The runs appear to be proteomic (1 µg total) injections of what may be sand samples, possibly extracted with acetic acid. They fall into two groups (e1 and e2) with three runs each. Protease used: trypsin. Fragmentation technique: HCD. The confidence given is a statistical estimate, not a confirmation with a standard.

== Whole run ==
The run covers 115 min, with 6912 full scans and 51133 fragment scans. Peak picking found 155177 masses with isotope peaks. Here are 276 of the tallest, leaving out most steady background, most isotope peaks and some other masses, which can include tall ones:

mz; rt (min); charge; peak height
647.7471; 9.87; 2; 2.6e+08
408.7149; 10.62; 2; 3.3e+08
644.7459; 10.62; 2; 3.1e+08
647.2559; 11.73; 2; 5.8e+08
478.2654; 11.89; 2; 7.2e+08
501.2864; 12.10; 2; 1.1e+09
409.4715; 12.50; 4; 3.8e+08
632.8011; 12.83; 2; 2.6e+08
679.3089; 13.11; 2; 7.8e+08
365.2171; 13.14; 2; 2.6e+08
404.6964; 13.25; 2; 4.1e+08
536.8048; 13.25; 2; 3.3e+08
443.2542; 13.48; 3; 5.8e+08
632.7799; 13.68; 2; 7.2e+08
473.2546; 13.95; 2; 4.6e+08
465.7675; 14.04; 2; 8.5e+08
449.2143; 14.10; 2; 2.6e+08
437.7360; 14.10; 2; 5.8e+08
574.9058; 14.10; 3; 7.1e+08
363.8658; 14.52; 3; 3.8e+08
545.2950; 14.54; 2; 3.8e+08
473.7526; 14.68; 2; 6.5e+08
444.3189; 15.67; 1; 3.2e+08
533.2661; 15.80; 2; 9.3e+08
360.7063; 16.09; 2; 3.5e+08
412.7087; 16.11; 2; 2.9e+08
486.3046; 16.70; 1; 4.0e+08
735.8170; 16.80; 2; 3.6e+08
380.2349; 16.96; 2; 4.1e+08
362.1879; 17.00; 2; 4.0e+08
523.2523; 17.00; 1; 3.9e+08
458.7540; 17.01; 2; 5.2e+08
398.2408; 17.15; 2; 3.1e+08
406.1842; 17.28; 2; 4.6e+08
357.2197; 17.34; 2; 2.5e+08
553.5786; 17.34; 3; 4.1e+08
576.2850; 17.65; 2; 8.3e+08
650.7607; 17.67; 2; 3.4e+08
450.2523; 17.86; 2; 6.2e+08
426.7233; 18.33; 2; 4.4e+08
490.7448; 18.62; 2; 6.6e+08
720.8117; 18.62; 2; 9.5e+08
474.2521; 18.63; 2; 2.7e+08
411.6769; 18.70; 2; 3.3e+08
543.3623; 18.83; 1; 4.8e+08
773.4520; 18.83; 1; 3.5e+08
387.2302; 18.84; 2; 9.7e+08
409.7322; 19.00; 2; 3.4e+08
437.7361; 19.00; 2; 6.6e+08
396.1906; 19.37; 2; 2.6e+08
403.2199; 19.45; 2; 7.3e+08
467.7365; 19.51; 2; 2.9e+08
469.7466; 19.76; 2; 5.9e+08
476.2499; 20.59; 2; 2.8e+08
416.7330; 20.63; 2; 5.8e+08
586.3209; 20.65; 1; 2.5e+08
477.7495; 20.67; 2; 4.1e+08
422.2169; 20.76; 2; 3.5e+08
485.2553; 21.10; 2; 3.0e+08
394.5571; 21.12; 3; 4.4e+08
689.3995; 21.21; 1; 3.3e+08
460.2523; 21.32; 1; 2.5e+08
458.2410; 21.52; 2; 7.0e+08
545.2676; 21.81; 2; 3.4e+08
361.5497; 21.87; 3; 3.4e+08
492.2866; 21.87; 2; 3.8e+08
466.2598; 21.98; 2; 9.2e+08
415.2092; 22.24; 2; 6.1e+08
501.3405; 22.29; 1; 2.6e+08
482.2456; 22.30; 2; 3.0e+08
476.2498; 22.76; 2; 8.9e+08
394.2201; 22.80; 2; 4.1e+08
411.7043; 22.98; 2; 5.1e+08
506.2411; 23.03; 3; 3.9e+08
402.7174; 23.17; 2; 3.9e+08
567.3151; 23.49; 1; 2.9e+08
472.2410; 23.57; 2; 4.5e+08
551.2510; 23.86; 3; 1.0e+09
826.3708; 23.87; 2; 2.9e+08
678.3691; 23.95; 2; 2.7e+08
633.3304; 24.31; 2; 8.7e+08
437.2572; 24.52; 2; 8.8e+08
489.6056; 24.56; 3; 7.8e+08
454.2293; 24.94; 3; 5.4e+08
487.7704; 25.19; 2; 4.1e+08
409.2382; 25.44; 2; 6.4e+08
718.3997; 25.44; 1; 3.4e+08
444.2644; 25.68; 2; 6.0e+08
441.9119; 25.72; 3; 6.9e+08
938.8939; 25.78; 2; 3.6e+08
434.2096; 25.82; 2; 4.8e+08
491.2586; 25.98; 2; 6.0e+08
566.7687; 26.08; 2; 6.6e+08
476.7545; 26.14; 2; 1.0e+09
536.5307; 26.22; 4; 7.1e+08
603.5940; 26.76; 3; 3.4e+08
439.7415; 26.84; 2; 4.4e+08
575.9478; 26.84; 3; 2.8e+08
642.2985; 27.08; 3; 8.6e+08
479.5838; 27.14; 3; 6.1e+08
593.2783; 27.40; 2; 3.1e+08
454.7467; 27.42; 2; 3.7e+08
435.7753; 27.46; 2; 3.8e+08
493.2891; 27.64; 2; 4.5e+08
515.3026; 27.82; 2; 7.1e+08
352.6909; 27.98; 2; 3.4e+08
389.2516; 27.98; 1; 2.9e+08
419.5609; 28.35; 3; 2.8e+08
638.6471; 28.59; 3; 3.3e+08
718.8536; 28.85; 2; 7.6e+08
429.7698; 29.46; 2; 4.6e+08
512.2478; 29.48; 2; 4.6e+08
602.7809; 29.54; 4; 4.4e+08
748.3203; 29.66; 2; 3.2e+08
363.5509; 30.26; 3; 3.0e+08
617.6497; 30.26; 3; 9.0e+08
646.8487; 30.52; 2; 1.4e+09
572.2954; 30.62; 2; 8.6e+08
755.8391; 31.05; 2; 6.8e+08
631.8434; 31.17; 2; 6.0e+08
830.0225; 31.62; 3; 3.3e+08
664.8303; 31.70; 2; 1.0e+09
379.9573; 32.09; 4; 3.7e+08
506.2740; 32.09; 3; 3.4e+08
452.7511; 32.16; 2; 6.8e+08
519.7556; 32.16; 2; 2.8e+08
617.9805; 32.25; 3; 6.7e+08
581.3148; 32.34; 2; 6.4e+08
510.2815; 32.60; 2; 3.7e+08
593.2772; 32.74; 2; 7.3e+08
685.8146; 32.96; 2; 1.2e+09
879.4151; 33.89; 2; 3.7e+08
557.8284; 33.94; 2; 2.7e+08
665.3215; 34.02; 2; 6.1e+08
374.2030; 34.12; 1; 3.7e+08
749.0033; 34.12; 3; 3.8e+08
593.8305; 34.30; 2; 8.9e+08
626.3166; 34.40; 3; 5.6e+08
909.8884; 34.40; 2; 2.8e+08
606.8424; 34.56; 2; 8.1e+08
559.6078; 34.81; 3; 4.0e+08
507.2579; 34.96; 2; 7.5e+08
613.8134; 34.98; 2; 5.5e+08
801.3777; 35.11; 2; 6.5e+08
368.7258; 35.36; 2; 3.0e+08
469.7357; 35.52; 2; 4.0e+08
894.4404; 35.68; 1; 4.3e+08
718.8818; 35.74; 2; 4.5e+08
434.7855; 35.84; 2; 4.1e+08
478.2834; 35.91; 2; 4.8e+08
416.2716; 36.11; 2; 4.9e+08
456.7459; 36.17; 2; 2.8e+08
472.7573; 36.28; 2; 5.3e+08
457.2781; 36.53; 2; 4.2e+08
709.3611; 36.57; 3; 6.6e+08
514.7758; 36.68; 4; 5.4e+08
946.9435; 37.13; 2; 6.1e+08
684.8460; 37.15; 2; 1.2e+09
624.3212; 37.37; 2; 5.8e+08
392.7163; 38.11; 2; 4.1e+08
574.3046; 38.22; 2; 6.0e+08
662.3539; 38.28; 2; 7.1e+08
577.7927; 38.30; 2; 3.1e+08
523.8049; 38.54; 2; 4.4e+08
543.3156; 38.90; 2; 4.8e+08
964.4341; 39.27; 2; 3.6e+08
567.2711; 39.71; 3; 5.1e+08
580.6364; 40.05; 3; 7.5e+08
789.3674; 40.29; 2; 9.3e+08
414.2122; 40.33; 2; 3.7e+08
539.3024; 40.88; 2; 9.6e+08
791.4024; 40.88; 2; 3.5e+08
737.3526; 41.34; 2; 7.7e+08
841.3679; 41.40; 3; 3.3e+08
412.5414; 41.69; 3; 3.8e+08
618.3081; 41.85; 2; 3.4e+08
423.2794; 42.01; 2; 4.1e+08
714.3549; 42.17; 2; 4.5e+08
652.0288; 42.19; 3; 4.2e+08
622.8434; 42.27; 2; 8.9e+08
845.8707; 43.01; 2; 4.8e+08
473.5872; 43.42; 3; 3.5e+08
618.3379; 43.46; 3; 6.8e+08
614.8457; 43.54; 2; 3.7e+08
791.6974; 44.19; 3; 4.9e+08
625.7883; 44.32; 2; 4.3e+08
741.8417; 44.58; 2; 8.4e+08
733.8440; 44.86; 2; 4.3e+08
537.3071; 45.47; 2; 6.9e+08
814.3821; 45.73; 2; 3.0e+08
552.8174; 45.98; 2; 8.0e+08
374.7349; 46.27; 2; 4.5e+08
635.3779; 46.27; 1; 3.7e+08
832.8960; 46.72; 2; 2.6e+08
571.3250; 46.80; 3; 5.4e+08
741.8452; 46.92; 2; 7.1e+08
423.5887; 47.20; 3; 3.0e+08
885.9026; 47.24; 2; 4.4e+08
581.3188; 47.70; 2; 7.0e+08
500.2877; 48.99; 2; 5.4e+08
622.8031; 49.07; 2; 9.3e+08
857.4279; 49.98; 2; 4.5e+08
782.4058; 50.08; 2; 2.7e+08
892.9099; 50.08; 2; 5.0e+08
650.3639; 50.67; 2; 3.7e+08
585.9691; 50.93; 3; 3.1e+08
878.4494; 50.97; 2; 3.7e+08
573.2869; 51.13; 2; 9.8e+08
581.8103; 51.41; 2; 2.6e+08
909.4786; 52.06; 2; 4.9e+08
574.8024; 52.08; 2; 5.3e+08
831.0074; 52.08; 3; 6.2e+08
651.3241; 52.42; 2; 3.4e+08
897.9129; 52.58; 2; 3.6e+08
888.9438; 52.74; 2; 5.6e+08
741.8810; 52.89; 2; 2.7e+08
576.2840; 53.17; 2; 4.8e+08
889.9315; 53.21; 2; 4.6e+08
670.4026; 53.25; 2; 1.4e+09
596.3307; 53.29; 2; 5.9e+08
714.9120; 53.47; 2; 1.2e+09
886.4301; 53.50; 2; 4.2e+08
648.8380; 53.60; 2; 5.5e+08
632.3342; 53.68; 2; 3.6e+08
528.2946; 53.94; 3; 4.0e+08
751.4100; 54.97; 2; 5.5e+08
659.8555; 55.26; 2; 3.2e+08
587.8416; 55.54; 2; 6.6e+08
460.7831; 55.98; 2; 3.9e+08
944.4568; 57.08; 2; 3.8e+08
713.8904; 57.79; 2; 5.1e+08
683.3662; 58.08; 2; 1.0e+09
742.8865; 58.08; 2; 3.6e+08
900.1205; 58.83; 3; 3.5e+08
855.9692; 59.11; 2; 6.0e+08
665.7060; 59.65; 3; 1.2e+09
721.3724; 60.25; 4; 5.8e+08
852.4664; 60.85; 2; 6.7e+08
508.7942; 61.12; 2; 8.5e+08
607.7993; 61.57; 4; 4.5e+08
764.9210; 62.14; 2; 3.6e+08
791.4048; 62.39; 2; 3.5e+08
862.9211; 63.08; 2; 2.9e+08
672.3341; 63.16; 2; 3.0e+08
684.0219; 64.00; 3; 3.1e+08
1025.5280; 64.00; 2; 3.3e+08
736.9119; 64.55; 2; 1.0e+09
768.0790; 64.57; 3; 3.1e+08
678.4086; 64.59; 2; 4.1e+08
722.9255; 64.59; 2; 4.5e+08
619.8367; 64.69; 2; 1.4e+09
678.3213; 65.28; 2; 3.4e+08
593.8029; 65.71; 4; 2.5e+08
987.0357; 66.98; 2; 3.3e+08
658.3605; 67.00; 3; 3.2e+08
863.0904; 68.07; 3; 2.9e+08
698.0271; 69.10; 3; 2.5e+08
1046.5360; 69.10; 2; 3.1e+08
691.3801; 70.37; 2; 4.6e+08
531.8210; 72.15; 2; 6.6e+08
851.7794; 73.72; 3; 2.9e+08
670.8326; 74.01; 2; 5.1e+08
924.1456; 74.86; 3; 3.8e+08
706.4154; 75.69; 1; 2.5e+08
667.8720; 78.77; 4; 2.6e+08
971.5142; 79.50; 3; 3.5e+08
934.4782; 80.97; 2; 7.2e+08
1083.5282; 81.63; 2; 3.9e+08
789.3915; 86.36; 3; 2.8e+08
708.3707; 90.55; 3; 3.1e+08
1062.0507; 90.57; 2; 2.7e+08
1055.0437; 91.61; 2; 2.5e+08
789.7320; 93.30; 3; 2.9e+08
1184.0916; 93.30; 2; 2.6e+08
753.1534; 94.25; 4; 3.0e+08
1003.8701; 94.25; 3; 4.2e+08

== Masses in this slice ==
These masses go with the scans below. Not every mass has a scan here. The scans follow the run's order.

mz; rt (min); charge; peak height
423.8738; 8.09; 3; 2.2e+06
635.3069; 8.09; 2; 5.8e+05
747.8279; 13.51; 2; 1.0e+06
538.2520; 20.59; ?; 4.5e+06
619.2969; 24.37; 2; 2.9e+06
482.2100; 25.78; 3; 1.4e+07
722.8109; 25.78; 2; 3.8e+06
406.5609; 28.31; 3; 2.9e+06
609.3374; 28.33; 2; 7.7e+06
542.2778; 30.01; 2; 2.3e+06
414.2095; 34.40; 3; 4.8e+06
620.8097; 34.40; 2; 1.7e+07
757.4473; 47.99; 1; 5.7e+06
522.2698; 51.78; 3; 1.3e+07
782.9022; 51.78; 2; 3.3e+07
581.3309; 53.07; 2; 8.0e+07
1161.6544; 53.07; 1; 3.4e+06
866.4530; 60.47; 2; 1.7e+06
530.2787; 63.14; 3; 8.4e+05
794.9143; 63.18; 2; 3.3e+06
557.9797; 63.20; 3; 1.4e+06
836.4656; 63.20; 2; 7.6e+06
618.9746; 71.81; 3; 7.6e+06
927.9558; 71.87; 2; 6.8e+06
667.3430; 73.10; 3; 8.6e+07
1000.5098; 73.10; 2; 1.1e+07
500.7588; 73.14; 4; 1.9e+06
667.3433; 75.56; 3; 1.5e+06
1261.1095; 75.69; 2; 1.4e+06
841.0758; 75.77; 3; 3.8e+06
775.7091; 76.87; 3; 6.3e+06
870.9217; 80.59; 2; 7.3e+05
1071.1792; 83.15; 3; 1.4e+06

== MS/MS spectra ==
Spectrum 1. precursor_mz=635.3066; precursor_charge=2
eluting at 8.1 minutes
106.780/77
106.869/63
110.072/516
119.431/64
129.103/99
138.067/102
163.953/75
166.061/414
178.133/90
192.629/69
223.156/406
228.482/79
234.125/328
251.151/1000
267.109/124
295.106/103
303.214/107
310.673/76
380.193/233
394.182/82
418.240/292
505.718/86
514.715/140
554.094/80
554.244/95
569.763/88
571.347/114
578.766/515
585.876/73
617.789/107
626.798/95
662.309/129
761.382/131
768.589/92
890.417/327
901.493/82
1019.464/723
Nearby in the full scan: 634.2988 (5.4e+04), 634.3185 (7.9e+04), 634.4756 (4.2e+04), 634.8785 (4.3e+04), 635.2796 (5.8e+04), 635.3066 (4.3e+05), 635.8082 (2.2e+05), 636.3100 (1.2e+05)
Annotated peaks: y2 at 303.214; y3 at 418.240; y5 at 662.309; y6 at 761.382; y7 at 890.417; y8 at 1019.464; y9²⁺ at 578.766; b2 at 251.151; b3 at 380.193; y1-H2O at 129.103; y9-H2O²⁺ at 569.763; a2 at 223.156; prec-NH3²⁺ at 626.798; internal HE at 267.109; H immonium at 110.072
Proposed peptide: LHEEVEDDRK (0.99)

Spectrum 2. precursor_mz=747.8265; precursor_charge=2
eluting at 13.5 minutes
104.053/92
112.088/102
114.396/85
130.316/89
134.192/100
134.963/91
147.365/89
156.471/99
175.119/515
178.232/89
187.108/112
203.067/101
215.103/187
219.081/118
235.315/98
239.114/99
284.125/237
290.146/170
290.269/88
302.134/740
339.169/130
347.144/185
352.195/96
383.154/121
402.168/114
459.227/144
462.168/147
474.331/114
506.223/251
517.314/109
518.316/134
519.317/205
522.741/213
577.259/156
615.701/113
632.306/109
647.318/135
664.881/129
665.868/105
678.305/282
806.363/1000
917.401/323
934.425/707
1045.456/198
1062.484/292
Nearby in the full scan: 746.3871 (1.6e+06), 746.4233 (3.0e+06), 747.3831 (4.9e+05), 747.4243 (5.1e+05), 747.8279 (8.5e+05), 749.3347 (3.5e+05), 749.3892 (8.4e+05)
Annotated peaks: y1 at 175.119; y2 at 290.146; y4 at 506.223; y5 at 577.259; y6 at 678.305; y8 at 806.363; y9 at 934.425; y10 at 1062.484; b2 at 215.103; b3 at 302.134; y9-NH3 at 917.401; y10-NH3 at 1045.456; y10-H2O²⁺ at 522.741; b3-H2O at 284.125; a2 at 187.108; internal DS at 203.067; internal SM at 219.081; internal DSMQ at 462.168; M immonium at 104.053; R-NH3 immonium at 112.088
Proposed peptide: VDSMQQGATASEDR (0.99)

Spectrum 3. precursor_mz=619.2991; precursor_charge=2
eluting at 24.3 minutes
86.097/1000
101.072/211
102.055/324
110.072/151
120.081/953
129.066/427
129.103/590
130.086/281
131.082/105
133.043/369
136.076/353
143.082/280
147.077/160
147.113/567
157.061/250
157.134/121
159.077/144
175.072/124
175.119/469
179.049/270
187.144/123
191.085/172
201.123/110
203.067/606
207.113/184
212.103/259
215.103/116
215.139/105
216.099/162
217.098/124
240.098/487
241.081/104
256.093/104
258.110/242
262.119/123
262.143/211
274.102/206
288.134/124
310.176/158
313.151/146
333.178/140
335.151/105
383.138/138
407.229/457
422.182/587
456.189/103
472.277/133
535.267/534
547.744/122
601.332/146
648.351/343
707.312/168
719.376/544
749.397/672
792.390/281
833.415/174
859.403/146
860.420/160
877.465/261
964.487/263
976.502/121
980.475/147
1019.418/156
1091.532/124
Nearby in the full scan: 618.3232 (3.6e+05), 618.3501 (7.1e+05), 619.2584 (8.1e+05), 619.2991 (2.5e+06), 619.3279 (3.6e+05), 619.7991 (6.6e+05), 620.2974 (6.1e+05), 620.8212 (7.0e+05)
Annotated peaks: y1 at 147.113; y2 at 310.176; y3 at 407.229; y6 at 719.376; y7 at 833.415; y8 at 980.475; b2 at 258.110; y1-H2O at 129.103; y1-NH3 at 130.086; b2-H2O at 240.098; b2-NH3 at 241.081; a1 at 102.055; internal PNT at 313.151; Q immonium at 101.072; F immonium at 120.081; Y immonium at 136.076
Proposed peptide: EQFNPNTPYK (0.99)

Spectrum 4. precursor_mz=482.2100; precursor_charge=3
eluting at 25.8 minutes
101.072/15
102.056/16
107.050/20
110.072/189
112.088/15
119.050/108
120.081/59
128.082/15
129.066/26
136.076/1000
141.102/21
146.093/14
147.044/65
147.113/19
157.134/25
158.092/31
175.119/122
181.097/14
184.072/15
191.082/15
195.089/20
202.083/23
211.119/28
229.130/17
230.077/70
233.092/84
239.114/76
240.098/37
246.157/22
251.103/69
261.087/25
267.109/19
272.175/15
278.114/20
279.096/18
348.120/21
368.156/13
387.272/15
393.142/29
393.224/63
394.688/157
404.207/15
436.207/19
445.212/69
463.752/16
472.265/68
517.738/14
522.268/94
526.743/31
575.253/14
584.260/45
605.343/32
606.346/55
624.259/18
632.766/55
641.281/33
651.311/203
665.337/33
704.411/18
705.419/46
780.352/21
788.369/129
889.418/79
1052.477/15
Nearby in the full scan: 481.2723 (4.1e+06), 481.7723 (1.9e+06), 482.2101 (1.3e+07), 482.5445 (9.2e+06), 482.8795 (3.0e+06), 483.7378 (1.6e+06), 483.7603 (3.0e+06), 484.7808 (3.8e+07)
Annotated peaks: y1 at 175.119; y2 at 246.157; y3 at 393.224; y4 at 522.268; y5 at 651.311; y6 at 788.369; y6²⁺ at 394.688; y7 at 889.418; y7²⁺ at 445.212; y8 at 1052.477; y8²⁺ at 526.743; y9²⁺ at 584.260; y10²⁺ at 641.281; b2 at 278.114; b3 at 393.142; y1-NH3 at 158.092; y2-NH3 at 229.130; y7-H2O²⁺ at 436.207; y8-H2O²⁺ at 517.738; y9-H2O²⁺ at 575.253; y10-NH3²⁺ at 632.766; b2-NH3 at 261.087; internal ND-CO at 202.083; internal TH-CO at 211.119; internal ND at 230.077; internal TH at 239.114; internal DY-CO at 251.103; internal HE at 267.109; internal DY at 279.096; internal THE at 368.156; E immonium at 102.056; H immonium at 110.072; R-NH3 immonium at 112.088; F immonium at 120.081; Y immonium at 136.076
Proposed peptide: YNDYTHEEFAR (0.99)

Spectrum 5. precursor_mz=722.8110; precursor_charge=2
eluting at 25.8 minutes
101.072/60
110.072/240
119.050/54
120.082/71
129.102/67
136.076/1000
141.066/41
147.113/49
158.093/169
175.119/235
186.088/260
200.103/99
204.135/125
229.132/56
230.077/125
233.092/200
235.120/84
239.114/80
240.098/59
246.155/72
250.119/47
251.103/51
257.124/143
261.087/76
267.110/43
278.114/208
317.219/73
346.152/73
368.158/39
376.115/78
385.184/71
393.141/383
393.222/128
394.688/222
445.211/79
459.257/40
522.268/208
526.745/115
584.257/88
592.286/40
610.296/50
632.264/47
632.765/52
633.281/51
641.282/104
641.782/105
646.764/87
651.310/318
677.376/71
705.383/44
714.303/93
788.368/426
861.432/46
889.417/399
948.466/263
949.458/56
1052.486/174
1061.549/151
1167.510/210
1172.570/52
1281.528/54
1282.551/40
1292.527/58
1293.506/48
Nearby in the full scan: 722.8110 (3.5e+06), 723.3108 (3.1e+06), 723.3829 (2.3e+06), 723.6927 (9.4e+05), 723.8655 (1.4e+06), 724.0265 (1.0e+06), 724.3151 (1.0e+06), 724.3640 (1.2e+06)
Same neutral mass as scan 4, at another charge and at about the same time. Shared peaks include that scan's y6, y6²⁺, y7, y7²⁺, y8, y8²⁺, y9²⁺ and y10²⁺.
Annotated peaks: y1 at 175.119; y2 at 246.155; y3 at 393.222; y4 at 522.268; y5 at 651.310; y6 at 788.368; y6²⁺ at 394.688; y7 at 889.417; y7²⁺ at 445.211; y8 at 1052.486; y8²⁺ at 526.745; y9 at 1167.510; y9²⁺ at 584.257; y10²⁺ at 641.282; b2 at 278.114; b3 at 393.141; y1-NH3 at 158.093; y2-NH3 at 229.132; y10-NH3²⁺ at 632.765; b2-NH3 at 261.087; b3-NH3 at 376.115; a2 at 250.119; prec-NH3²⁺ at 714.303; internal ND at 230.077; internal TH at 239.114; internal HE at 267.110; internal THE at 368.158; H immonium at 110.072; F immonium at 120.082; Y immonium at 136.076; y10²⁺ 13C at 641.782
Proposed peptide: YNDYTHEEFAR (0.99)

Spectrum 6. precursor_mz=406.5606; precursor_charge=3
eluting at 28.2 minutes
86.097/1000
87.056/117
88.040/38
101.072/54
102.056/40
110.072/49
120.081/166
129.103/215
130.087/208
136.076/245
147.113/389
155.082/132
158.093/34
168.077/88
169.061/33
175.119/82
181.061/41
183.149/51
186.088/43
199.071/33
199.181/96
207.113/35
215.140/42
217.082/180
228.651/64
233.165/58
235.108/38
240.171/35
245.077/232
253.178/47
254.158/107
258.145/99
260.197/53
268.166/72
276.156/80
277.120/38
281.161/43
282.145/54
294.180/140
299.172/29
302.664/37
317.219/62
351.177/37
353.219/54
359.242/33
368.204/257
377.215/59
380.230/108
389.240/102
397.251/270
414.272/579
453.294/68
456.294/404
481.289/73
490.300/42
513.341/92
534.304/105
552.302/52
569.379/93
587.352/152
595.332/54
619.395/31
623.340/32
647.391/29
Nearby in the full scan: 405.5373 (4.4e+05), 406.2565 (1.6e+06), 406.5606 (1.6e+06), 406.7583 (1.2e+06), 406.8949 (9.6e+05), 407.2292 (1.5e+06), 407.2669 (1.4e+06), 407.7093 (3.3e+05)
Annotated peaks: y1 at 147.113; y2 at 276.156; y3 at 389.240; y4 at 552.302; y5 at 623.340; b2 at 254.158; b3 at 368.204; b4 at 481.289; b5 at 595.332; y1-H2O at 129.103; y1-NH3 at 130.087; y2-H2O at 258.145; b3-NH3 at 351.177; a4 at 453.294; L/I immonium at 86.097; N immonium at 87.056; E immonium at 102.056; Y immonium at 136.076
Proposed peptide: RPNLNAYLEK (0.99)
Likely co-fragmented peptide: QGIVPGIK (2+, m/z 406.26): b2 at 186.088; y2 at 260.197; b3 at 299.172; y3 at 317.219; y4 at 414.272; y5 at 513.341

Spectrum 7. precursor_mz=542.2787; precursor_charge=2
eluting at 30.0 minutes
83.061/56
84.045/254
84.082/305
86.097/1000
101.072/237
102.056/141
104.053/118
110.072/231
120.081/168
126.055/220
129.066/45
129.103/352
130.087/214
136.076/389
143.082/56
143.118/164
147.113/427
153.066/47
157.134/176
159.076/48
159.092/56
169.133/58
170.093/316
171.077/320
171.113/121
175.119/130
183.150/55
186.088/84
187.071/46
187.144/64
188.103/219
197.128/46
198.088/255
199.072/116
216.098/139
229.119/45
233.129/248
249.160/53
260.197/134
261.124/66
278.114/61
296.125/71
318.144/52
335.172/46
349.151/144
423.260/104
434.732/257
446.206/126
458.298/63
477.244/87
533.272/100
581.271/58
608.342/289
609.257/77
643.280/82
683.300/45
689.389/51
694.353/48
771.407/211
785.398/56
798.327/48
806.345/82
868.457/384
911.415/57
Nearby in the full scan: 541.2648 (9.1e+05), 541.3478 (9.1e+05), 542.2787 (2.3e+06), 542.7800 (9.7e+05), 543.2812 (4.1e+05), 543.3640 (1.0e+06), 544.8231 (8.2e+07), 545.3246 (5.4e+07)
Annotated peaks: y1 at 147.113; y2 at 260.197; y3 at 423.260; y5 at 608.342; y6 at 771.407; y7 at 868.457; y7²⁺ at 434.732; b2 at 216.098; y1-H2O at 129.103; y1-NH3 at 130.087; b2-H2O at 198.088; b2-NH3 at 199.072; b3-NH3 at 296.125; b6-H2O at 643.280; b7-H2O at 806.345; a1 at 101.072; a2 at 188.103; prec-H2O²⁺ at 533.272; internal GQ at 186.088; internal PY-CO at 233.129; internal PY at 261.124; internal PYG at 318.144; internal YGQ at 349.151; internal PYGQ at 446.206; Q-NH3 immonium at 84.045; K-NH3 immonium at 84.082; L/I immonium at 86.097; Y immonium at 136.076
Proposed peptide: QSPYGQYLK (0.99)

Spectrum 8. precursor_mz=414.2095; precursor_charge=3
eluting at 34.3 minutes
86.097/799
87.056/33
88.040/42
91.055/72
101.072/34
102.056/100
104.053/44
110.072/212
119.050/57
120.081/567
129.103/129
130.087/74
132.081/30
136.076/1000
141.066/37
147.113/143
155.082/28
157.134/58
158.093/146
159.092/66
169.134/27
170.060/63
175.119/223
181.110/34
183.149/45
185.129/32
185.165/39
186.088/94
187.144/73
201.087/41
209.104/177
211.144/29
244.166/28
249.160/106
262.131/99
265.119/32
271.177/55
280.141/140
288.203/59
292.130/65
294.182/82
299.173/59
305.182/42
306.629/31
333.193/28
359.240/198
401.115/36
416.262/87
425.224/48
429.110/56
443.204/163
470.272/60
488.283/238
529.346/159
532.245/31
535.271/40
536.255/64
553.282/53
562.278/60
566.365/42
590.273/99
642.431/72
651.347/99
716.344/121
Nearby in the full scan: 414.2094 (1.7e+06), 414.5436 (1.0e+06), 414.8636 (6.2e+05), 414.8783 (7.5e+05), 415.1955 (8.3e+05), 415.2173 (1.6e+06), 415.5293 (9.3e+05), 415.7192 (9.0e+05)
Annotated peaks: y1 at 175.119; y2 at 288.203; y3 at 359.240; y4 at 488.283; y5 at 651.347; b2 at 209.104; b3 at 280.141; b4 at 443.204; b5 at 590.273; y1-NH3 at 158.093; y2-NH3 at 271.177; y4-H2O at 470.272; b3-H2O at 262.131; a2 at 181.110; a5 at 562.278; internal AI-CO at 157.134; internal AI at 185.129; internal EA at 201.087; L/I immonium at 86.097; E immonium at 102.056; H immonium at 110.072; F immonium at 120.081; Y immonium at 136.076
Proposed peptide: HAAYFYEAIR (0.99)

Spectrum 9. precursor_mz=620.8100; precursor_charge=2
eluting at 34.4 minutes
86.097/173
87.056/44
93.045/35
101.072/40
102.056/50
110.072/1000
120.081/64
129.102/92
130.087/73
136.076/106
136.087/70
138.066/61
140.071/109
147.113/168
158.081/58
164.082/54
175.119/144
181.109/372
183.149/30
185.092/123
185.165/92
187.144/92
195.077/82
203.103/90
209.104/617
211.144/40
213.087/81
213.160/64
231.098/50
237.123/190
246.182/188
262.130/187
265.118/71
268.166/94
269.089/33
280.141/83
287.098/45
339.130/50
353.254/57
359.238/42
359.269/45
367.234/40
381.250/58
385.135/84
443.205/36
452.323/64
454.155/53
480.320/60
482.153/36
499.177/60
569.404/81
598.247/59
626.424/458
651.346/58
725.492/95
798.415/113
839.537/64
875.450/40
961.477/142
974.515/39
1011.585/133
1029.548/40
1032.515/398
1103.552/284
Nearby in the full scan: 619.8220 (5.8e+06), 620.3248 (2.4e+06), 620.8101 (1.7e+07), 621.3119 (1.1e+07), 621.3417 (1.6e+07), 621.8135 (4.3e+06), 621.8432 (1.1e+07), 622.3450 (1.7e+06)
The same neutral mass as scan 8, at another charge and at about the same time. The peaks in common include scan 8's b2, b3, b4, y1, y3 and y5.
Annotated peaks: y1 at 175.119; y3 at 359.238; y5 at 651.346; y6 at 798.415; y7 at 961.477; y8 at 1032.515; y9 at 1103.552; b2 at 209.104; b3 at 280.141; b4 at 443.205; b3-H2O at 262.130; a2 at 181.109; L/I immonium at 86.097; E immonium at 102.056; H immonium at 110.072; F immonium at 120.081; Y immonium at 136.076
Proposed peptide: HAAYFYEAIR (0.99)

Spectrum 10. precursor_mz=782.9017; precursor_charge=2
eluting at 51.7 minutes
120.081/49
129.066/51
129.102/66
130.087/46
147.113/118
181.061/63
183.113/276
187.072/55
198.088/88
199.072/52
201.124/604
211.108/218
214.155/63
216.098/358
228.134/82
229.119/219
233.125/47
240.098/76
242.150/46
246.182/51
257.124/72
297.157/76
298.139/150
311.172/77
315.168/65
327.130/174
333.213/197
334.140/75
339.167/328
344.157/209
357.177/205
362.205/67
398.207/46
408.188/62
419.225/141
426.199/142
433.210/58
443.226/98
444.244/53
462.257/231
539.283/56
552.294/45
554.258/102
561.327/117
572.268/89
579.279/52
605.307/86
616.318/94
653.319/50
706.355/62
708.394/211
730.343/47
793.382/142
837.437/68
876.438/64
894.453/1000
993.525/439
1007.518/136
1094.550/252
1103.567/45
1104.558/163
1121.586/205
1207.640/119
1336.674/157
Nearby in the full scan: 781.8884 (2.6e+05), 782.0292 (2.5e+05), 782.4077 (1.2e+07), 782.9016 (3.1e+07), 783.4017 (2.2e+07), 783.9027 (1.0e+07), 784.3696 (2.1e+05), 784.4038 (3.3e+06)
Annotated peaks: y1 at 147.113; y2 at 246.182; y3 at 333.213; y4 at 462.257; y5 at 561.327; y6 at 708.394; y7 at 837.437; y7²⁺ at 419.225; y8 at 894.453; y9 at 993.525; y10 at 1121.586; y12 at 1336.674; b2 at 229.119; b5 at 572.268; y1-H2O at 129.102; y1-NH3 at 130.087; y4-H2O at 444.244; y10-H2O at 1103.567; y10-NH3 at 1104.558; y10-H2O²⁺ at 552.294; y11-H2O²⁺ at 616.318; b2-H2O at 211.108; b3-H2O at 298.139; b4-H2O at 426.199; b5-H2O at 554.258; a2 at 201.124; internal GE at 187.072; internal SQ-H2O at 198.088; internal SQ at 216.098; internal QV at 228.134; internal QQ at 257.124; internal VSQ-H2O at 297.157; internal VSQ at 315.168; internal GEF at 334.140; internal SQQ at 344.157; internal VGEF at 433.210; internal VSQQ at 443.226; F immonium at 120.081
Proposed peptide: EVSQQVGEFVESVK (0.99)
Likely co-fragmented peptide: EVQLSLTSTWGSQK (2+, m/z 782.41): b3 at 357.177; y3 at 362.205; y5 at 605.307; y6 at 706.355; y7 at 793.382; y9 at 1007.518; y10 at 1094.550; y11 at 1207.640

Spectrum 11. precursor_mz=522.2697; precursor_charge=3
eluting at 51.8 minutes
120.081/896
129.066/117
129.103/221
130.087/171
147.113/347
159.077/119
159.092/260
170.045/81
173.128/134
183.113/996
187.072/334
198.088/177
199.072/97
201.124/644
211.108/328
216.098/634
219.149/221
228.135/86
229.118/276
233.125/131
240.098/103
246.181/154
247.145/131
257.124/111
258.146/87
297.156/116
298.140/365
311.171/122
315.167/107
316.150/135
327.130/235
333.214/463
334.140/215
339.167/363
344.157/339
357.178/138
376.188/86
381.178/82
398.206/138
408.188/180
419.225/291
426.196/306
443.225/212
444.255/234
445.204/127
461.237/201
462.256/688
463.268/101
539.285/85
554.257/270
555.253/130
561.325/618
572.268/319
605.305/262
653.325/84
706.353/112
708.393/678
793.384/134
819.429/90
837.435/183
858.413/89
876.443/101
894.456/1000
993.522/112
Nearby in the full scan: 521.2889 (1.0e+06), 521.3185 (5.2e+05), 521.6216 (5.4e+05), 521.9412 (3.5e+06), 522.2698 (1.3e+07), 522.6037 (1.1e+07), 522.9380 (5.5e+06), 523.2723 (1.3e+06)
Same neutral mass as scan 10, at another charge and at about the same time. The peaks in common include scan 10's y3, y4, y5, y6, y7, y7²⁺, y8 and y9.
Annotated peaks: y1 at 147.113; y2 at 246.181; y3 at 333.214; y4 at 462.256; y5 at 561.325; y6 at 708.393; y7 at 837.435; y7²⁺ at 419.225; y8 at 894.456; y9 at 993.522; b2 at 229.118; b3 at 316.150; b5 at 572.268; y1-H2O at 129.103; y1-NH3 at 130.087; y7-H2O at 819.429; y8-H2O at 876.443; b2-H2O at 211.108; b3-H2O at 298.140; b4-H2O at 426.196; b5-H2O at 554.257; b6-H2O at 653.325; a2 at 201.124; internal GE-CO at 159.077; internal GE at 187.072; internal SQ-H2O at 198.088; internal SQ at 216.098; internal FV-CO at 219.149; internal QV at 228.135; internal FV at 247.145; internal QQ at 257.124; internal VSQ-H2O at 297.156; internal VSQ at 315.167; internal GEF at 334.140; internal SQQ at 344.157; internal EFV at 376.188; internal VSQQ at 443.225; F immonium at 120.081
Proposed peptide: EVSQQVGEFVESVK (0.99)
Likely co-fragmented peptide: EVQLSLTSTWGSQK (3+, m/z 521.94): b3 at 357.178; y5 at 605.305; y6 at 706.353; y7 at 793.384

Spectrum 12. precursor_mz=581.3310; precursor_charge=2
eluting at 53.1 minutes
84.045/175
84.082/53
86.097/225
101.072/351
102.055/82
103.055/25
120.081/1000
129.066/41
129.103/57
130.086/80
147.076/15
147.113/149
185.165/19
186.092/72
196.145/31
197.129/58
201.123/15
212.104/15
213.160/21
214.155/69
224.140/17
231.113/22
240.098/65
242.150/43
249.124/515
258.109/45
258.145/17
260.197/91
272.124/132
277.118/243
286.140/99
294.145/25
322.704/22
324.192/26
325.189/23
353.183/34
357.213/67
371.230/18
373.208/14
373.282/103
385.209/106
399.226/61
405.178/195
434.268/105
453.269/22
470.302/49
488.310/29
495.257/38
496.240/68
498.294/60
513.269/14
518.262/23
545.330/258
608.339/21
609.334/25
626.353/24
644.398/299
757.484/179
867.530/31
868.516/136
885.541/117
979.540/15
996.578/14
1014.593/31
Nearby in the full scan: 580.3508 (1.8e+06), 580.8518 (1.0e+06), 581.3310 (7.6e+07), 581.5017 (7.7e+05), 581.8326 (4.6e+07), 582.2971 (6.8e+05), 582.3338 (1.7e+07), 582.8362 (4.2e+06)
Annotated peaks: y1 at 147.113; y2 at 260.197; y3 at 373.282; y4 at 488.310; y5 at 545.330; y6 at 644.398; y6²⁺ at 322.704; y7 at 757.484; y8 at 885.541; y9 at 1014.593; b2 at 277.118; b3 at 405.178; b4 at 518.262; y1-H2O at 129.103; y1-NH3 at 130.086; y4-H2O at 470.302; y8-H2O at 867.530; y8-NH3 at 868.516; y8-H2O²⁺ at 434.268; y9-H2O at 996.578; a2 at 249.124; internal IV-CO at 185.165; internal IV at 213.160; internal QI-CO at 214.155; internal EQ-H2O at 240.098; internal QI at 242.150; internal EQ at 258.109; internal VGD at 272.124; internal GDL at 286.140; internal IVGD at 385.209; internal GDLI at 399.226; E-H2O immonium at 84.045; K-NH3 immonium at 84.082; L/I immonium at 86.097; Q immonium at 101.072; E immonium at 102.055; F immonium at 120.081
Proposed peptide: FEQIVGDLIK (0.99)

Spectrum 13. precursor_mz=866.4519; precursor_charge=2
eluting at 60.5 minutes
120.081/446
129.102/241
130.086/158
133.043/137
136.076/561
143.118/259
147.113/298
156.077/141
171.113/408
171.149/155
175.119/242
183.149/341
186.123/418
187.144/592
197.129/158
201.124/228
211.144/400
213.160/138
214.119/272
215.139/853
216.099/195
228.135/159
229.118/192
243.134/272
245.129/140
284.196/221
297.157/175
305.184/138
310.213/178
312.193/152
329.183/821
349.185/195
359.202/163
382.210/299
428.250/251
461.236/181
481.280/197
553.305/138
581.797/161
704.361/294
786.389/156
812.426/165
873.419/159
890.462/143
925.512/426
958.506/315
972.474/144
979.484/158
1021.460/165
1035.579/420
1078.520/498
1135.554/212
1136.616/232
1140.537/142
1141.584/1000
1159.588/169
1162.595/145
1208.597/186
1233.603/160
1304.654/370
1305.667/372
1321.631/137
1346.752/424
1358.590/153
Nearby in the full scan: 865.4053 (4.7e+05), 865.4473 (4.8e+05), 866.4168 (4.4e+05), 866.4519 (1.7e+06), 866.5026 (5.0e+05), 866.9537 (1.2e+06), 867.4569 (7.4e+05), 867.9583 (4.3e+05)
Annotated peaks: y1 at 147.113; y3 at 305.184; y5 at 553.305; y10 at 1141.584; y11 at 1304.654; b2 at 215.139; b3 at 329.183; b4 at 428.250; y1-H2O at 129.102; y1-NH3 at 130.086; b2-H2O at 197.129; a2 at 187.144; internal PLT at 312.193; F immonium at 120.081; Y immonium at 136.076; y11 13C at 1305.667
Proposed peptide: TINVYPLTNYTFGTK (0.99)

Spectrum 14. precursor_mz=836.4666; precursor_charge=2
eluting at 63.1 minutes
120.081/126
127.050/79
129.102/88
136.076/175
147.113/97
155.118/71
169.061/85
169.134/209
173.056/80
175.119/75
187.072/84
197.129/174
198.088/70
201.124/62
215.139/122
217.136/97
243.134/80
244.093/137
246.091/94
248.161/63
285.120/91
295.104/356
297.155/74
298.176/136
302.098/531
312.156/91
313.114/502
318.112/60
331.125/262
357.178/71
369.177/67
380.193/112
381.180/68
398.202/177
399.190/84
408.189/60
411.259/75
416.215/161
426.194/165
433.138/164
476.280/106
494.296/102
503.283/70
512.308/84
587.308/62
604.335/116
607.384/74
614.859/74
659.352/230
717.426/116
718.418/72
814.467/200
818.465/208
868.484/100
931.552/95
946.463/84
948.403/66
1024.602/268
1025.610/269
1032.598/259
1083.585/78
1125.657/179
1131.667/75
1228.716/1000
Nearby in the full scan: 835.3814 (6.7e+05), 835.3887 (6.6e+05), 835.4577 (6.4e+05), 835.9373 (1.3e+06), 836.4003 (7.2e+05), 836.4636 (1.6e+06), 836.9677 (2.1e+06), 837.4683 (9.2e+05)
Annotated peaks: y1 at 147.113; y2 at 248.161; y4 at 476.280; y5 at 604.335; y6 at 717.426; y7 at 818.465; y8 at 931.552; y9 at 1032.598; y10 at 1131.667; y11 at 1228.716; y11²⁺ at 614.859; b2 at 187.072; b3 at 244.093; b4 at 331.125; y1-H2O at 129.102; y5-NH3 at 587.308; b2-H2O at 169.061; b4-H2O at 313.114; b5-H2O at 426.194; internal SIP at 298.176; internal IQD at 357.178; internal IPVT at 411.259; internal PVTLT at 512.308
Proposed peptide: EGGSIPVTLTIQDLTK (0.99)
Likely co-fragmented peptide: DGEMITPLPTLNEIK (2+, m/z 835.94): b2 at 173.056; b3 at 302.098; b4 at 433.138; y4 at 503.283; y7 at 814.467; y9 at 1024.602; y10 at 1125.657

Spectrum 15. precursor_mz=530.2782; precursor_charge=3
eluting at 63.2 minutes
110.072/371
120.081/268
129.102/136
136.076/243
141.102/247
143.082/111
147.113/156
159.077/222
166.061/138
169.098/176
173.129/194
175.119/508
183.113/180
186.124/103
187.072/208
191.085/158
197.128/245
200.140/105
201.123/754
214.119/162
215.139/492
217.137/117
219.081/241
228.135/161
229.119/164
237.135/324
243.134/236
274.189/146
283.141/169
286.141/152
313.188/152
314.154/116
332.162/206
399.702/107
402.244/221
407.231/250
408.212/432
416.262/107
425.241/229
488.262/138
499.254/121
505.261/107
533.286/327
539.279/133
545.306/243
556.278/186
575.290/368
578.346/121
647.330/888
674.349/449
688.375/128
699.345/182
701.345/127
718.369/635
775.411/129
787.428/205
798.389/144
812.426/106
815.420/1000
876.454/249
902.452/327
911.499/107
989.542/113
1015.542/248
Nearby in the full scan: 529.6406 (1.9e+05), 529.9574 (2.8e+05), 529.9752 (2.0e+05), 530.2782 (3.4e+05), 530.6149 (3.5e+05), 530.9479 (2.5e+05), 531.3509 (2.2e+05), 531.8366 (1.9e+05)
Annotated peaks: y1 at 175.119; y2 at 274.189; y3 at 402.244; y4 at 533.286; y5 at 647.330; y6 at 718.369; y7 at 815.420; y7²⁺ at 408.212; y8 at 902.452; y9 at 1015.542; b2 at 243.134; y6-NH3 at 701.345; y7-NH3 at 798.389; y7-NH3²⁺ at 399.702; b4-H2O at 425.241; b5-H2O at 556.278; a2 at 215.139; internal PA-CO at 141.102; internal PA at 169.098; internal LS-CO at 173.129; internal LS-H2O at 183.113; internal SM-CO at 191.085; internal QV-CO at 200.140; internal LS at 201.123; internal SM at 219.081; internal QV at 228.135; internal PAN at 283.141; internal LSM-H2O at 314.154; internal LSM at 332.162
Proposed peptide: ELLSMLSPANMQVR (0.99)

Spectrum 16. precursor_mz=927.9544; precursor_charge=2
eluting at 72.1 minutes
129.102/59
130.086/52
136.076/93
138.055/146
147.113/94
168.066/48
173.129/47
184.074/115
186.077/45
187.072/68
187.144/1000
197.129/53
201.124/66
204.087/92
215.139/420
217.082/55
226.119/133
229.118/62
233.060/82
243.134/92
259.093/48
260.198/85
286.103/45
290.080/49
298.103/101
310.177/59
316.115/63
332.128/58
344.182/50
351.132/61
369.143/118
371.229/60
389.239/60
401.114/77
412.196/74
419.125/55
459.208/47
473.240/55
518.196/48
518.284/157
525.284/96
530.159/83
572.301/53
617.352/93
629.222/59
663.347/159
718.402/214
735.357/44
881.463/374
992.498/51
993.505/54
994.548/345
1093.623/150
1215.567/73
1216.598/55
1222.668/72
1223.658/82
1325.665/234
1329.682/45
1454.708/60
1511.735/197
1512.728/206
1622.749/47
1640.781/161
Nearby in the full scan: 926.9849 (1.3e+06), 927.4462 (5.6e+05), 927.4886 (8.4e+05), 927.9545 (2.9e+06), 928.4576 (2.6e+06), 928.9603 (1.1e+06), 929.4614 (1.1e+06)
Annotated peaks: y1 at 147.113; y2 at 260.198; y3 at 389.239; y4 at 518.284; y5 at 617.352; y6 at 718.402; y7 at 881.463; y8 at 994.548; y9 at 1093.623; y10 at 1222.668; y11 at 1325.665; y11²⁺ at 663.347; y12 at 1454.708; y13 at 1511.735; y14 at 1640.781; b2 at 215.139; b3 at 344.182; y1-H2O at 129.102; y1-NH3 at 130.086; y3-H2O at 371.229; y14-H2O at 1622.749; b2-H2O at 197.129; a2 at 187.144; internal TV-CO at 173.129; internal EG at 187.072; internal TV at 201.124; internal EV at 229.118; internal EC at 233.060; internal LE at 243.134; internal EE at 259.093; internal GEC at 290.080; internal EGE-H2O at 298.103; internal EGE at 316.115; internal CEV at 332.128; internal EGEC at 419.125; internal TVEE at 459.208; Y immonium at 136.076; y13 13C at 1512.728
Proposed peptide: TLEGECEVLYTVEEIK (0.99)

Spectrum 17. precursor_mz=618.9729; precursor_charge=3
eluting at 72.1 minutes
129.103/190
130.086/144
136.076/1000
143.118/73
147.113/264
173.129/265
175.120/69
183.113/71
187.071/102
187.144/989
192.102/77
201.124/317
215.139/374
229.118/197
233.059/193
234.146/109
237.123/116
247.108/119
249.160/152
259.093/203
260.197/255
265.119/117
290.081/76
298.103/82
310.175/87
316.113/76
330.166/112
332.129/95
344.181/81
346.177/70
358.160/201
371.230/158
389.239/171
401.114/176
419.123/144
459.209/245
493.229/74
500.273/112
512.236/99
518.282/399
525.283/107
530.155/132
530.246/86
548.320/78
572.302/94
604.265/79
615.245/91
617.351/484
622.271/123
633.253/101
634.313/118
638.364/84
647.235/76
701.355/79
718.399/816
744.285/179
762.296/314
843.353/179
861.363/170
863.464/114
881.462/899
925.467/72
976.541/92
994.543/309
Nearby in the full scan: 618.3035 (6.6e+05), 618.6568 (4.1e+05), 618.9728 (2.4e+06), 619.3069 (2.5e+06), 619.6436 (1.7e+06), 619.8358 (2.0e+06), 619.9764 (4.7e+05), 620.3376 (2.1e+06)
Same neutral mass as scan 16, at another charge and at about the same time. Recurring here: that scan's y1, y2, y3, y4, y5, y6, y7 and y8.
Annotated peaks: y1 at 147.113; y2 at 260.197; y3 at 389.239; y4 at 518.282; y5 at 617.351; y6 at 718.399; y7 at 881.462; y8 at 994.543; b2 at 215.139; b3 at 344.181; b5 at 530.246; b6 at 633.253; b7 at 762.296; b8 at 861.363; y1-H2O at 129.103; y1-NH3 at 130.086; y3-H2O at 371.230; y4-H2O at 500.273; y8-H2O at 976.541; b5-H2O at 512.236; b6-H2O at 615.245; b7-H2O at 744.285; b8-H2O at 843.353; a2 at 187.144; internal TV-CO at 173.129; internal TV-H2O at 183.113; internal EG at 187.071; internal TV at 201.124; internal EV at 229.118; internal EC at 233.059; internal YT-CO at 237.123; internal YT-H2O at 247.108; internal EE at 259.093; internal YT at 265.119; internal GEC at 290.081; internal EGE-H2O at 298.103; internal EGE at 316.113; internal TVE at 330.166; internal CEV at 332.129; internal VEE at 358.160; internal EGEC at 419.123; internal TVEE at 459.209; internal YTVE at 493.229; Y immonium at 136.076
Proposed peptide: TLEGECEVLYTVEEIK (0.99)

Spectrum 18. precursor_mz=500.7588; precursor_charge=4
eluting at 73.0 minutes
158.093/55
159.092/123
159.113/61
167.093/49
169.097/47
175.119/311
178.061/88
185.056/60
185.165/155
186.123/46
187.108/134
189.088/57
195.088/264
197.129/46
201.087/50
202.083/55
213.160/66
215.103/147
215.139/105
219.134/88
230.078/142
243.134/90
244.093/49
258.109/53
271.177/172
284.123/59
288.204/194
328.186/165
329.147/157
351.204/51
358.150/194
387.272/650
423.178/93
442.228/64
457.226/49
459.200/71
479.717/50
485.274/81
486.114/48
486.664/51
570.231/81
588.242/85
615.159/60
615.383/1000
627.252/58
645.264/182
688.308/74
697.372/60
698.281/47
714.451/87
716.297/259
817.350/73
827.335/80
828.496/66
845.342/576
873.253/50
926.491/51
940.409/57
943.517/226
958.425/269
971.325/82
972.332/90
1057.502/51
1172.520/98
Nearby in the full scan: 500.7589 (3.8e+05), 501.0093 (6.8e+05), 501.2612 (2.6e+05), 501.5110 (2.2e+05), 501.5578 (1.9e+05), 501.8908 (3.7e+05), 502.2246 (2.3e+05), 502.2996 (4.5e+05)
Annotated peaks: y1 at 175.119; y2 at 288.204; y3 at 387.272; y5 at 615.383; y6 at 714.451; y7 at 828.496; y8 at 943.517; b2 at 195.088; b3 at 358.150; b4 at 459.200; b5 at 588.242; b6 at 645.264; b7 at 716.297; b8 at 845.342; b8²⁺ at 423.178; b9 at 958.425; b9²⁺ at 479.717; b10 at 1057.502; b11 at 1172.520; y1-NH3 at 158.093; y2-NH3 at 271.177; y4-NH3 at 485.274; y8-NH3 at 926.491; b5-H2O at 570.231; b6-H2O at 627.252; b7-H2O at 698.281; b8-H2O at 827.335; b9-H2O at 940.409; a2 at 167.093; a7 at 688.308; a8 at 817.350; internal LV-CO at 185.165; internal VD-CO at 187.108; internal AE at 201.087; internal DN-CO at 202.083; internal LV at 213.160; internal VD at 215.103; internal EL-CO at 215.139; internal DN at 230.078; internal EL at 243.134; internal EGA at 258.109; internal LVD at 328.186; internal VDN at 329.147; internal LVDN at 442.228
Proposed peptide: GHYTEGAELVDNVLDVIR (0.99)

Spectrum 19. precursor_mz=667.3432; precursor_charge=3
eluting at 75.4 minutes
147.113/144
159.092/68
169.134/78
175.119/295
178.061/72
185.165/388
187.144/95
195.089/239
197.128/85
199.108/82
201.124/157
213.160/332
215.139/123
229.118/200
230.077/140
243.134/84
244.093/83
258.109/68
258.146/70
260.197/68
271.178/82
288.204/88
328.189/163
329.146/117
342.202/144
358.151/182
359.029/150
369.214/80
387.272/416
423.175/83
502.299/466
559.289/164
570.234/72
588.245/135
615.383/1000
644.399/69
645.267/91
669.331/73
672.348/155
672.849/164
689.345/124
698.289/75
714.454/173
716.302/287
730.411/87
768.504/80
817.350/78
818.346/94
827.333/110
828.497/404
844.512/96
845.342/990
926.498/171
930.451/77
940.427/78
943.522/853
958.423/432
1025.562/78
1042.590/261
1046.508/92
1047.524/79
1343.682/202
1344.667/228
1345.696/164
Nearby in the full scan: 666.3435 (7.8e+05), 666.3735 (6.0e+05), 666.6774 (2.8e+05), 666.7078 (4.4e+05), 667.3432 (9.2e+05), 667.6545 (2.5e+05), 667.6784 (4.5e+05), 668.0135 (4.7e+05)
The same neutral mass as scan 18, in a different charge state, but 2 min later. The peaks in common include that scan's b9, y1, y2, y3, y5, y6, y7 and y8.
Annotated peaks: y1 at 175.119; y2 at 288.204; y3 at 387.272; y4 at 502.299; y5 at 615.383; y6 at 714.454; y7 at 828.497; y8 at 943.522; y9 at 1042.590; b2 at 195.089; b3 at 358.151; b5 at 588.245; b6 at 645.267; b7 at 716.302; b8 at 845.342; b8²⁺ at 423.175; b9 at 958.423; y2-NH3 at 271.178; y8-NH3 at 926.498; y9-NH3 at 1025.562; b5-H2O at 570.234; b7-H2O at 698.289; b8-H2O at 827.333; b9-H2O at 940.427; a8 at 817.350; internal LV-CO at 185.165; internal LD-CO at 201.124; internal LV at 213.160; internal EL-CO at 215.139; internal LD at 229.118; internal DN at 230.077; internal EL at 243.134; internal EGA at 258.109; internal LVD at 328.189; internal VDN at 329.146; internal ELV at 342.202
Proposed peptide: GHYTEGAELVDNVLDVIR (0.99)

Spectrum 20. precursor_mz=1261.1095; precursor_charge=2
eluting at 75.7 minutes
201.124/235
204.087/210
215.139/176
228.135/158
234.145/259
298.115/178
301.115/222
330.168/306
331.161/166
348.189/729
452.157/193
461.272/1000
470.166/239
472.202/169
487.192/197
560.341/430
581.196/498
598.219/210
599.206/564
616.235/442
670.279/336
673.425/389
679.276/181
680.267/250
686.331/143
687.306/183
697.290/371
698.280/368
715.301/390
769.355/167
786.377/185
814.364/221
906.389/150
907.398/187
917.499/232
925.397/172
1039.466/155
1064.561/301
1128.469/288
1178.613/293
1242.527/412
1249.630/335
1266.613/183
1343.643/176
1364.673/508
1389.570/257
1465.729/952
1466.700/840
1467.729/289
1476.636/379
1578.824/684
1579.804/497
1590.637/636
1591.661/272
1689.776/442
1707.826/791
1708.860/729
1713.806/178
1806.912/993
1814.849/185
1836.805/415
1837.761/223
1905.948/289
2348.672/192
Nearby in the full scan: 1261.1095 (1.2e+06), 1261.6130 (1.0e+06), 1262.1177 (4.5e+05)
Annotated peaks: y2 at 234.145; y3 at 348.189; y4 at 461.272; y5 at 560.341; y6 at 673.425; y8 at 917.499; y9 at 1064.561; y10 at 1178.613; y11 at 1249.630; y12 at 1364.673; y13 at 1465.729; y14 at 1578.824; y15 at 1707.826; y16 at 1806.912; y17 at 1905.948; b7 at 487.192; b8 at 616.235; b9 at 715.301; b10 at 814.364; y3-NH3 at 331.161; b5-H2O at 298.115; b7-NH3 at 470.166; b8-H2O at 598.219; b8-NH3 at 599.206; b9-H2O at 697.290; b9-NH3 at 698.280; b11-H2O at 925.397; b12-NH3 at 1039.466; a9 at 687.306; a10 at 786.377; internal LT at 215.139; internal LN at 228.135; internal GNE at 301.115; internal LTD at 330.168
Proposed peptide: GGGGSGNEVVELTDANFEDLVLNSK (0.99)

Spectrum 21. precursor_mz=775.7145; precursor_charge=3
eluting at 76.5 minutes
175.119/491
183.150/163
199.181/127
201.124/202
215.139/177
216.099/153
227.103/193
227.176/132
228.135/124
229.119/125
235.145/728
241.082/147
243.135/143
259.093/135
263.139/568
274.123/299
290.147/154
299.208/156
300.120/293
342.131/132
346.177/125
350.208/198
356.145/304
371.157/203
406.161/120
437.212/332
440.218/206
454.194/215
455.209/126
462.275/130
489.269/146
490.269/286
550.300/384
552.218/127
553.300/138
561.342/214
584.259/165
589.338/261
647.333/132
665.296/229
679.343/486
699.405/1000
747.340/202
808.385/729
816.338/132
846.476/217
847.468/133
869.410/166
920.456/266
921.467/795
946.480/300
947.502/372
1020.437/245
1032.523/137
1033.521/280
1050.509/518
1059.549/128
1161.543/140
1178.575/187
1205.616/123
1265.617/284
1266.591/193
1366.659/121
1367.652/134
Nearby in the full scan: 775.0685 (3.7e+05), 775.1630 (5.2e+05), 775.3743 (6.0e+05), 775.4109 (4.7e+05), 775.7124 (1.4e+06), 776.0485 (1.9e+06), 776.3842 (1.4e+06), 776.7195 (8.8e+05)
Annotated peaks: y1 at 175.119; y2 at 290.147; y3 at 437.212; y4 at 550.300; y5 at 679.343; y6 at 808.385; y7 at 921.467; y8 at 1050.509; y9 at 1178.575; y10 at 1265.617; y11 at 1366.659; b2 at 263.139; b6 at 589.338; y9-NH3 at 1161.543; a2 at 235.145; a6 at 561.342; internal GGL at 228.135; internal PSD at 300.120; internal PSDA at 371.157; y11 13C at 1367.652
Proposed peptide: VYVGGLPSDATSQELEEIFDR (0.99)
Likely co-fragmented peptide: LC[Carbamidomethyl]YLDPEEVEETFPIDNLK (3+, m/z 775.37): b2 at 274.123; y4 at 489.269; b5 at 665.296; y6 at 699.405; y7 at 846.476; b8 at 1020.437; y10 at 1205.616

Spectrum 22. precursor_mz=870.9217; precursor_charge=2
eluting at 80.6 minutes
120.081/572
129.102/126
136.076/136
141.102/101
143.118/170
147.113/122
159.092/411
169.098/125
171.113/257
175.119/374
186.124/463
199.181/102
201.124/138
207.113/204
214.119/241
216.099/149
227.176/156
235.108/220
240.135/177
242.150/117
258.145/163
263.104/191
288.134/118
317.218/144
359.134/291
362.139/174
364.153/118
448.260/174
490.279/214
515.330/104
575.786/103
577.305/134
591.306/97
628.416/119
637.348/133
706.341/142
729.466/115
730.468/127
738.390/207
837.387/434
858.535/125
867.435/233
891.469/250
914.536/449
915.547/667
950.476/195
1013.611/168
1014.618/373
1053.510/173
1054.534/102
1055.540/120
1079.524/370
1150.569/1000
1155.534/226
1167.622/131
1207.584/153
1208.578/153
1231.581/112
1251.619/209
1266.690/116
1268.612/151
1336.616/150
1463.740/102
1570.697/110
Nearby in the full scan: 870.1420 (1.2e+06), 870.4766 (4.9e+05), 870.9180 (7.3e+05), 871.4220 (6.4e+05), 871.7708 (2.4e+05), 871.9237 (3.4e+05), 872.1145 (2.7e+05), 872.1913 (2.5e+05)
Annotated peaks: y1 at 147.113; y3 at 317.218; y4 at 448.260; y5 at 577.305; y6 at 706.341; y7 at 837.387; y8 at 950.476; y9 at 1079.524; y10 at 1207.584; y11 at 1336.616; y13 at 1570.697; b2 at 171.113; b3 at 258.145; y1-H2O at 129.102; b3-H2O at 240.135; a2 at 143.118; internal SFE at 364.153; F immonium at 120.081; y10 13C at 1208.578
Proposed peptide: VASFEQEIMEEMGIK (0.90)
Likely co-fragmented peptide: FDLNTPWETFPAFR (2+, m/z 870.92): y1 at 175.119; b2 at 263.104; y4 at 490.279; y5 at 637.348; y7 at 867.435; y9 at 1150.569; y10 at 1251.619

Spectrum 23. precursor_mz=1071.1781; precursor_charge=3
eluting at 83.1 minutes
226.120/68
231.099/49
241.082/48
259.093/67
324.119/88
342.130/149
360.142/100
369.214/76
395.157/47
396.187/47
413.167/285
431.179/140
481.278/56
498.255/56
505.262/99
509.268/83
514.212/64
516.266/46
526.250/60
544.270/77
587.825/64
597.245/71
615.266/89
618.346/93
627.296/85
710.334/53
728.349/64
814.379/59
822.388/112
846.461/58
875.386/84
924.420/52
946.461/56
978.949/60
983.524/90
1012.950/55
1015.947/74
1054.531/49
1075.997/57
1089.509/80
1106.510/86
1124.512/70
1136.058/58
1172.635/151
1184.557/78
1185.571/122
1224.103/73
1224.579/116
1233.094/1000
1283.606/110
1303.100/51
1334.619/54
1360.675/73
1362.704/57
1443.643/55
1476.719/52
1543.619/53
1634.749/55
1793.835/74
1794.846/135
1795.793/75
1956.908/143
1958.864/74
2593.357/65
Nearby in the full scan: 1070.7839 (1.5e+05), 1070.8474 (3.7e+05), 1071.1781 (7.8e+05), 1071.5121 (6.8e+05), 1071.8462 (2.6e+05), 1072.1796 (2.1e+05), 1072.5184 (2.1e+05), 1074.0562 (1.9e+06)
Annotated peaks: y5 at 505.262; y6 at 618.346; y8 at 846.461; y9 at 983.524; y12 at 1360.675; y16 at 1793.835; y17 at 1956.908; y17²⁺ at 978.949; y21²⁺ at 1184.557; y22²⁺ at 1233.094; y23²⁺ at 1283.606; y27²⁺ at 1476.719; b2 at 259.093; b3 at 360.142; b4 at 431.179; b5 at 544.270; y22-NH3²⁺ at 1224.579; b2-H2O at 241.082; b3-H2O at 342.130; b4-H2O at 413.167; b5-H2O at 526.250; b6-H2O at 627.296; b7-H2O at 728.349; b11-NH3 at 1124.512; a2 at 231.099; a5 at 516.266; internal PPSN at 396.187; y16 13C at 1794.846
Proposed peptide: EETALTTPPSNIYGNFDETFHEVLSEAAK at M+1 (0.99)

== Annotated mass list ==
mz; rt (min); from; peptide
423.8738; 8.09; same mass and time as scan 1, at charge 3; LHEEVEDDRK
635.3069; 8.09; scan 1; LHEEVEDDRK
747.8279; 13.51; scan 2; VDSMQQGATASEDR
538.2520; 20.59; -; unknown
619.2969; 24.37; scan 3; EQFNPNTPYK
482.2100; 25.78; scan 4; YNDYTHEEFAR
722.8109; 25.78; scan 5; YNDYTHEEFAR
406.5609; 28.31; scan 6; RPNLNAYLEK
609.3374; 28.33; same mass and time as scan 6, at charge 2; RPNLNAYLEK
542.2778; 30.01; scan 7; QSPYGQYLK
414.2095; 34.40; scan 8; HAAYFYEAIR
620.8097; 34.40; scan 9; HAAYFYEAIR
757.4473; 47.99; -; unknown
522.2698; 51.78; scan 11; EVSQQVGEFVESVK
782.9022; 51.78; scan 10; EVSQQVGEFVESVK
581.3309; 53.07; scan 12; FEQIVGDLIK
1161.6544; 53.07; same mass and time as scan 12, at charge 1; FEQIVGDLIK
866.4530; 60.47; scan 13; TINVYPLTNYTFGTK
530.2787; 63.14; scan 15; ELLSMLSPANMQVR
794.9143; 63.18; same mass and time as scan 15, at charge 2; ELLSMLSPANMQVR
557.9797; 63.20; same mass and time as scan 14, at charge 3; EGGSIPVTLTIQDLTK
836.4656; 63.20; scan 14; EGGSIPVTLTIQDLTK
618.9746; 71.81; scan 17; TLEGECEVLYTVEEIK
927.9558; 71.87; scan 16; TLEGECEVLYTVEEIK
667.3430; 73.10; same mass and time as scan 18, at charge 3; GHYTEGAELVDNVLDVIR
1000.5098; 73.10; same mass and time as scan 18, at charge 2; GHYTEGAELVDNVLDVIR
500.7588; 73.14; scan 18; GHYTEGAELVDNVLDVIR
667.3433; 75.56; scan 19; GHYTEGAELVDNVLDVIR
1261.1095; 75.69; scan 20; GGGGSGNEVVELTDANFEDLVLNSK
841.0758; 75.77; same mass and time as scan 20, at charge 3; GGGGSGNEVVELTDANFEDLVLNSK
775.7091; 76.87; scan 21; VYVGGLPSDATSQELEEIFDR
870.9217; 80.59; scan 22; VASFEQEIMEEMGIK
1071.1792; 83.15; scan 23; EETALTTPPSNIYGNFDETFHEVLSEAAK at M+1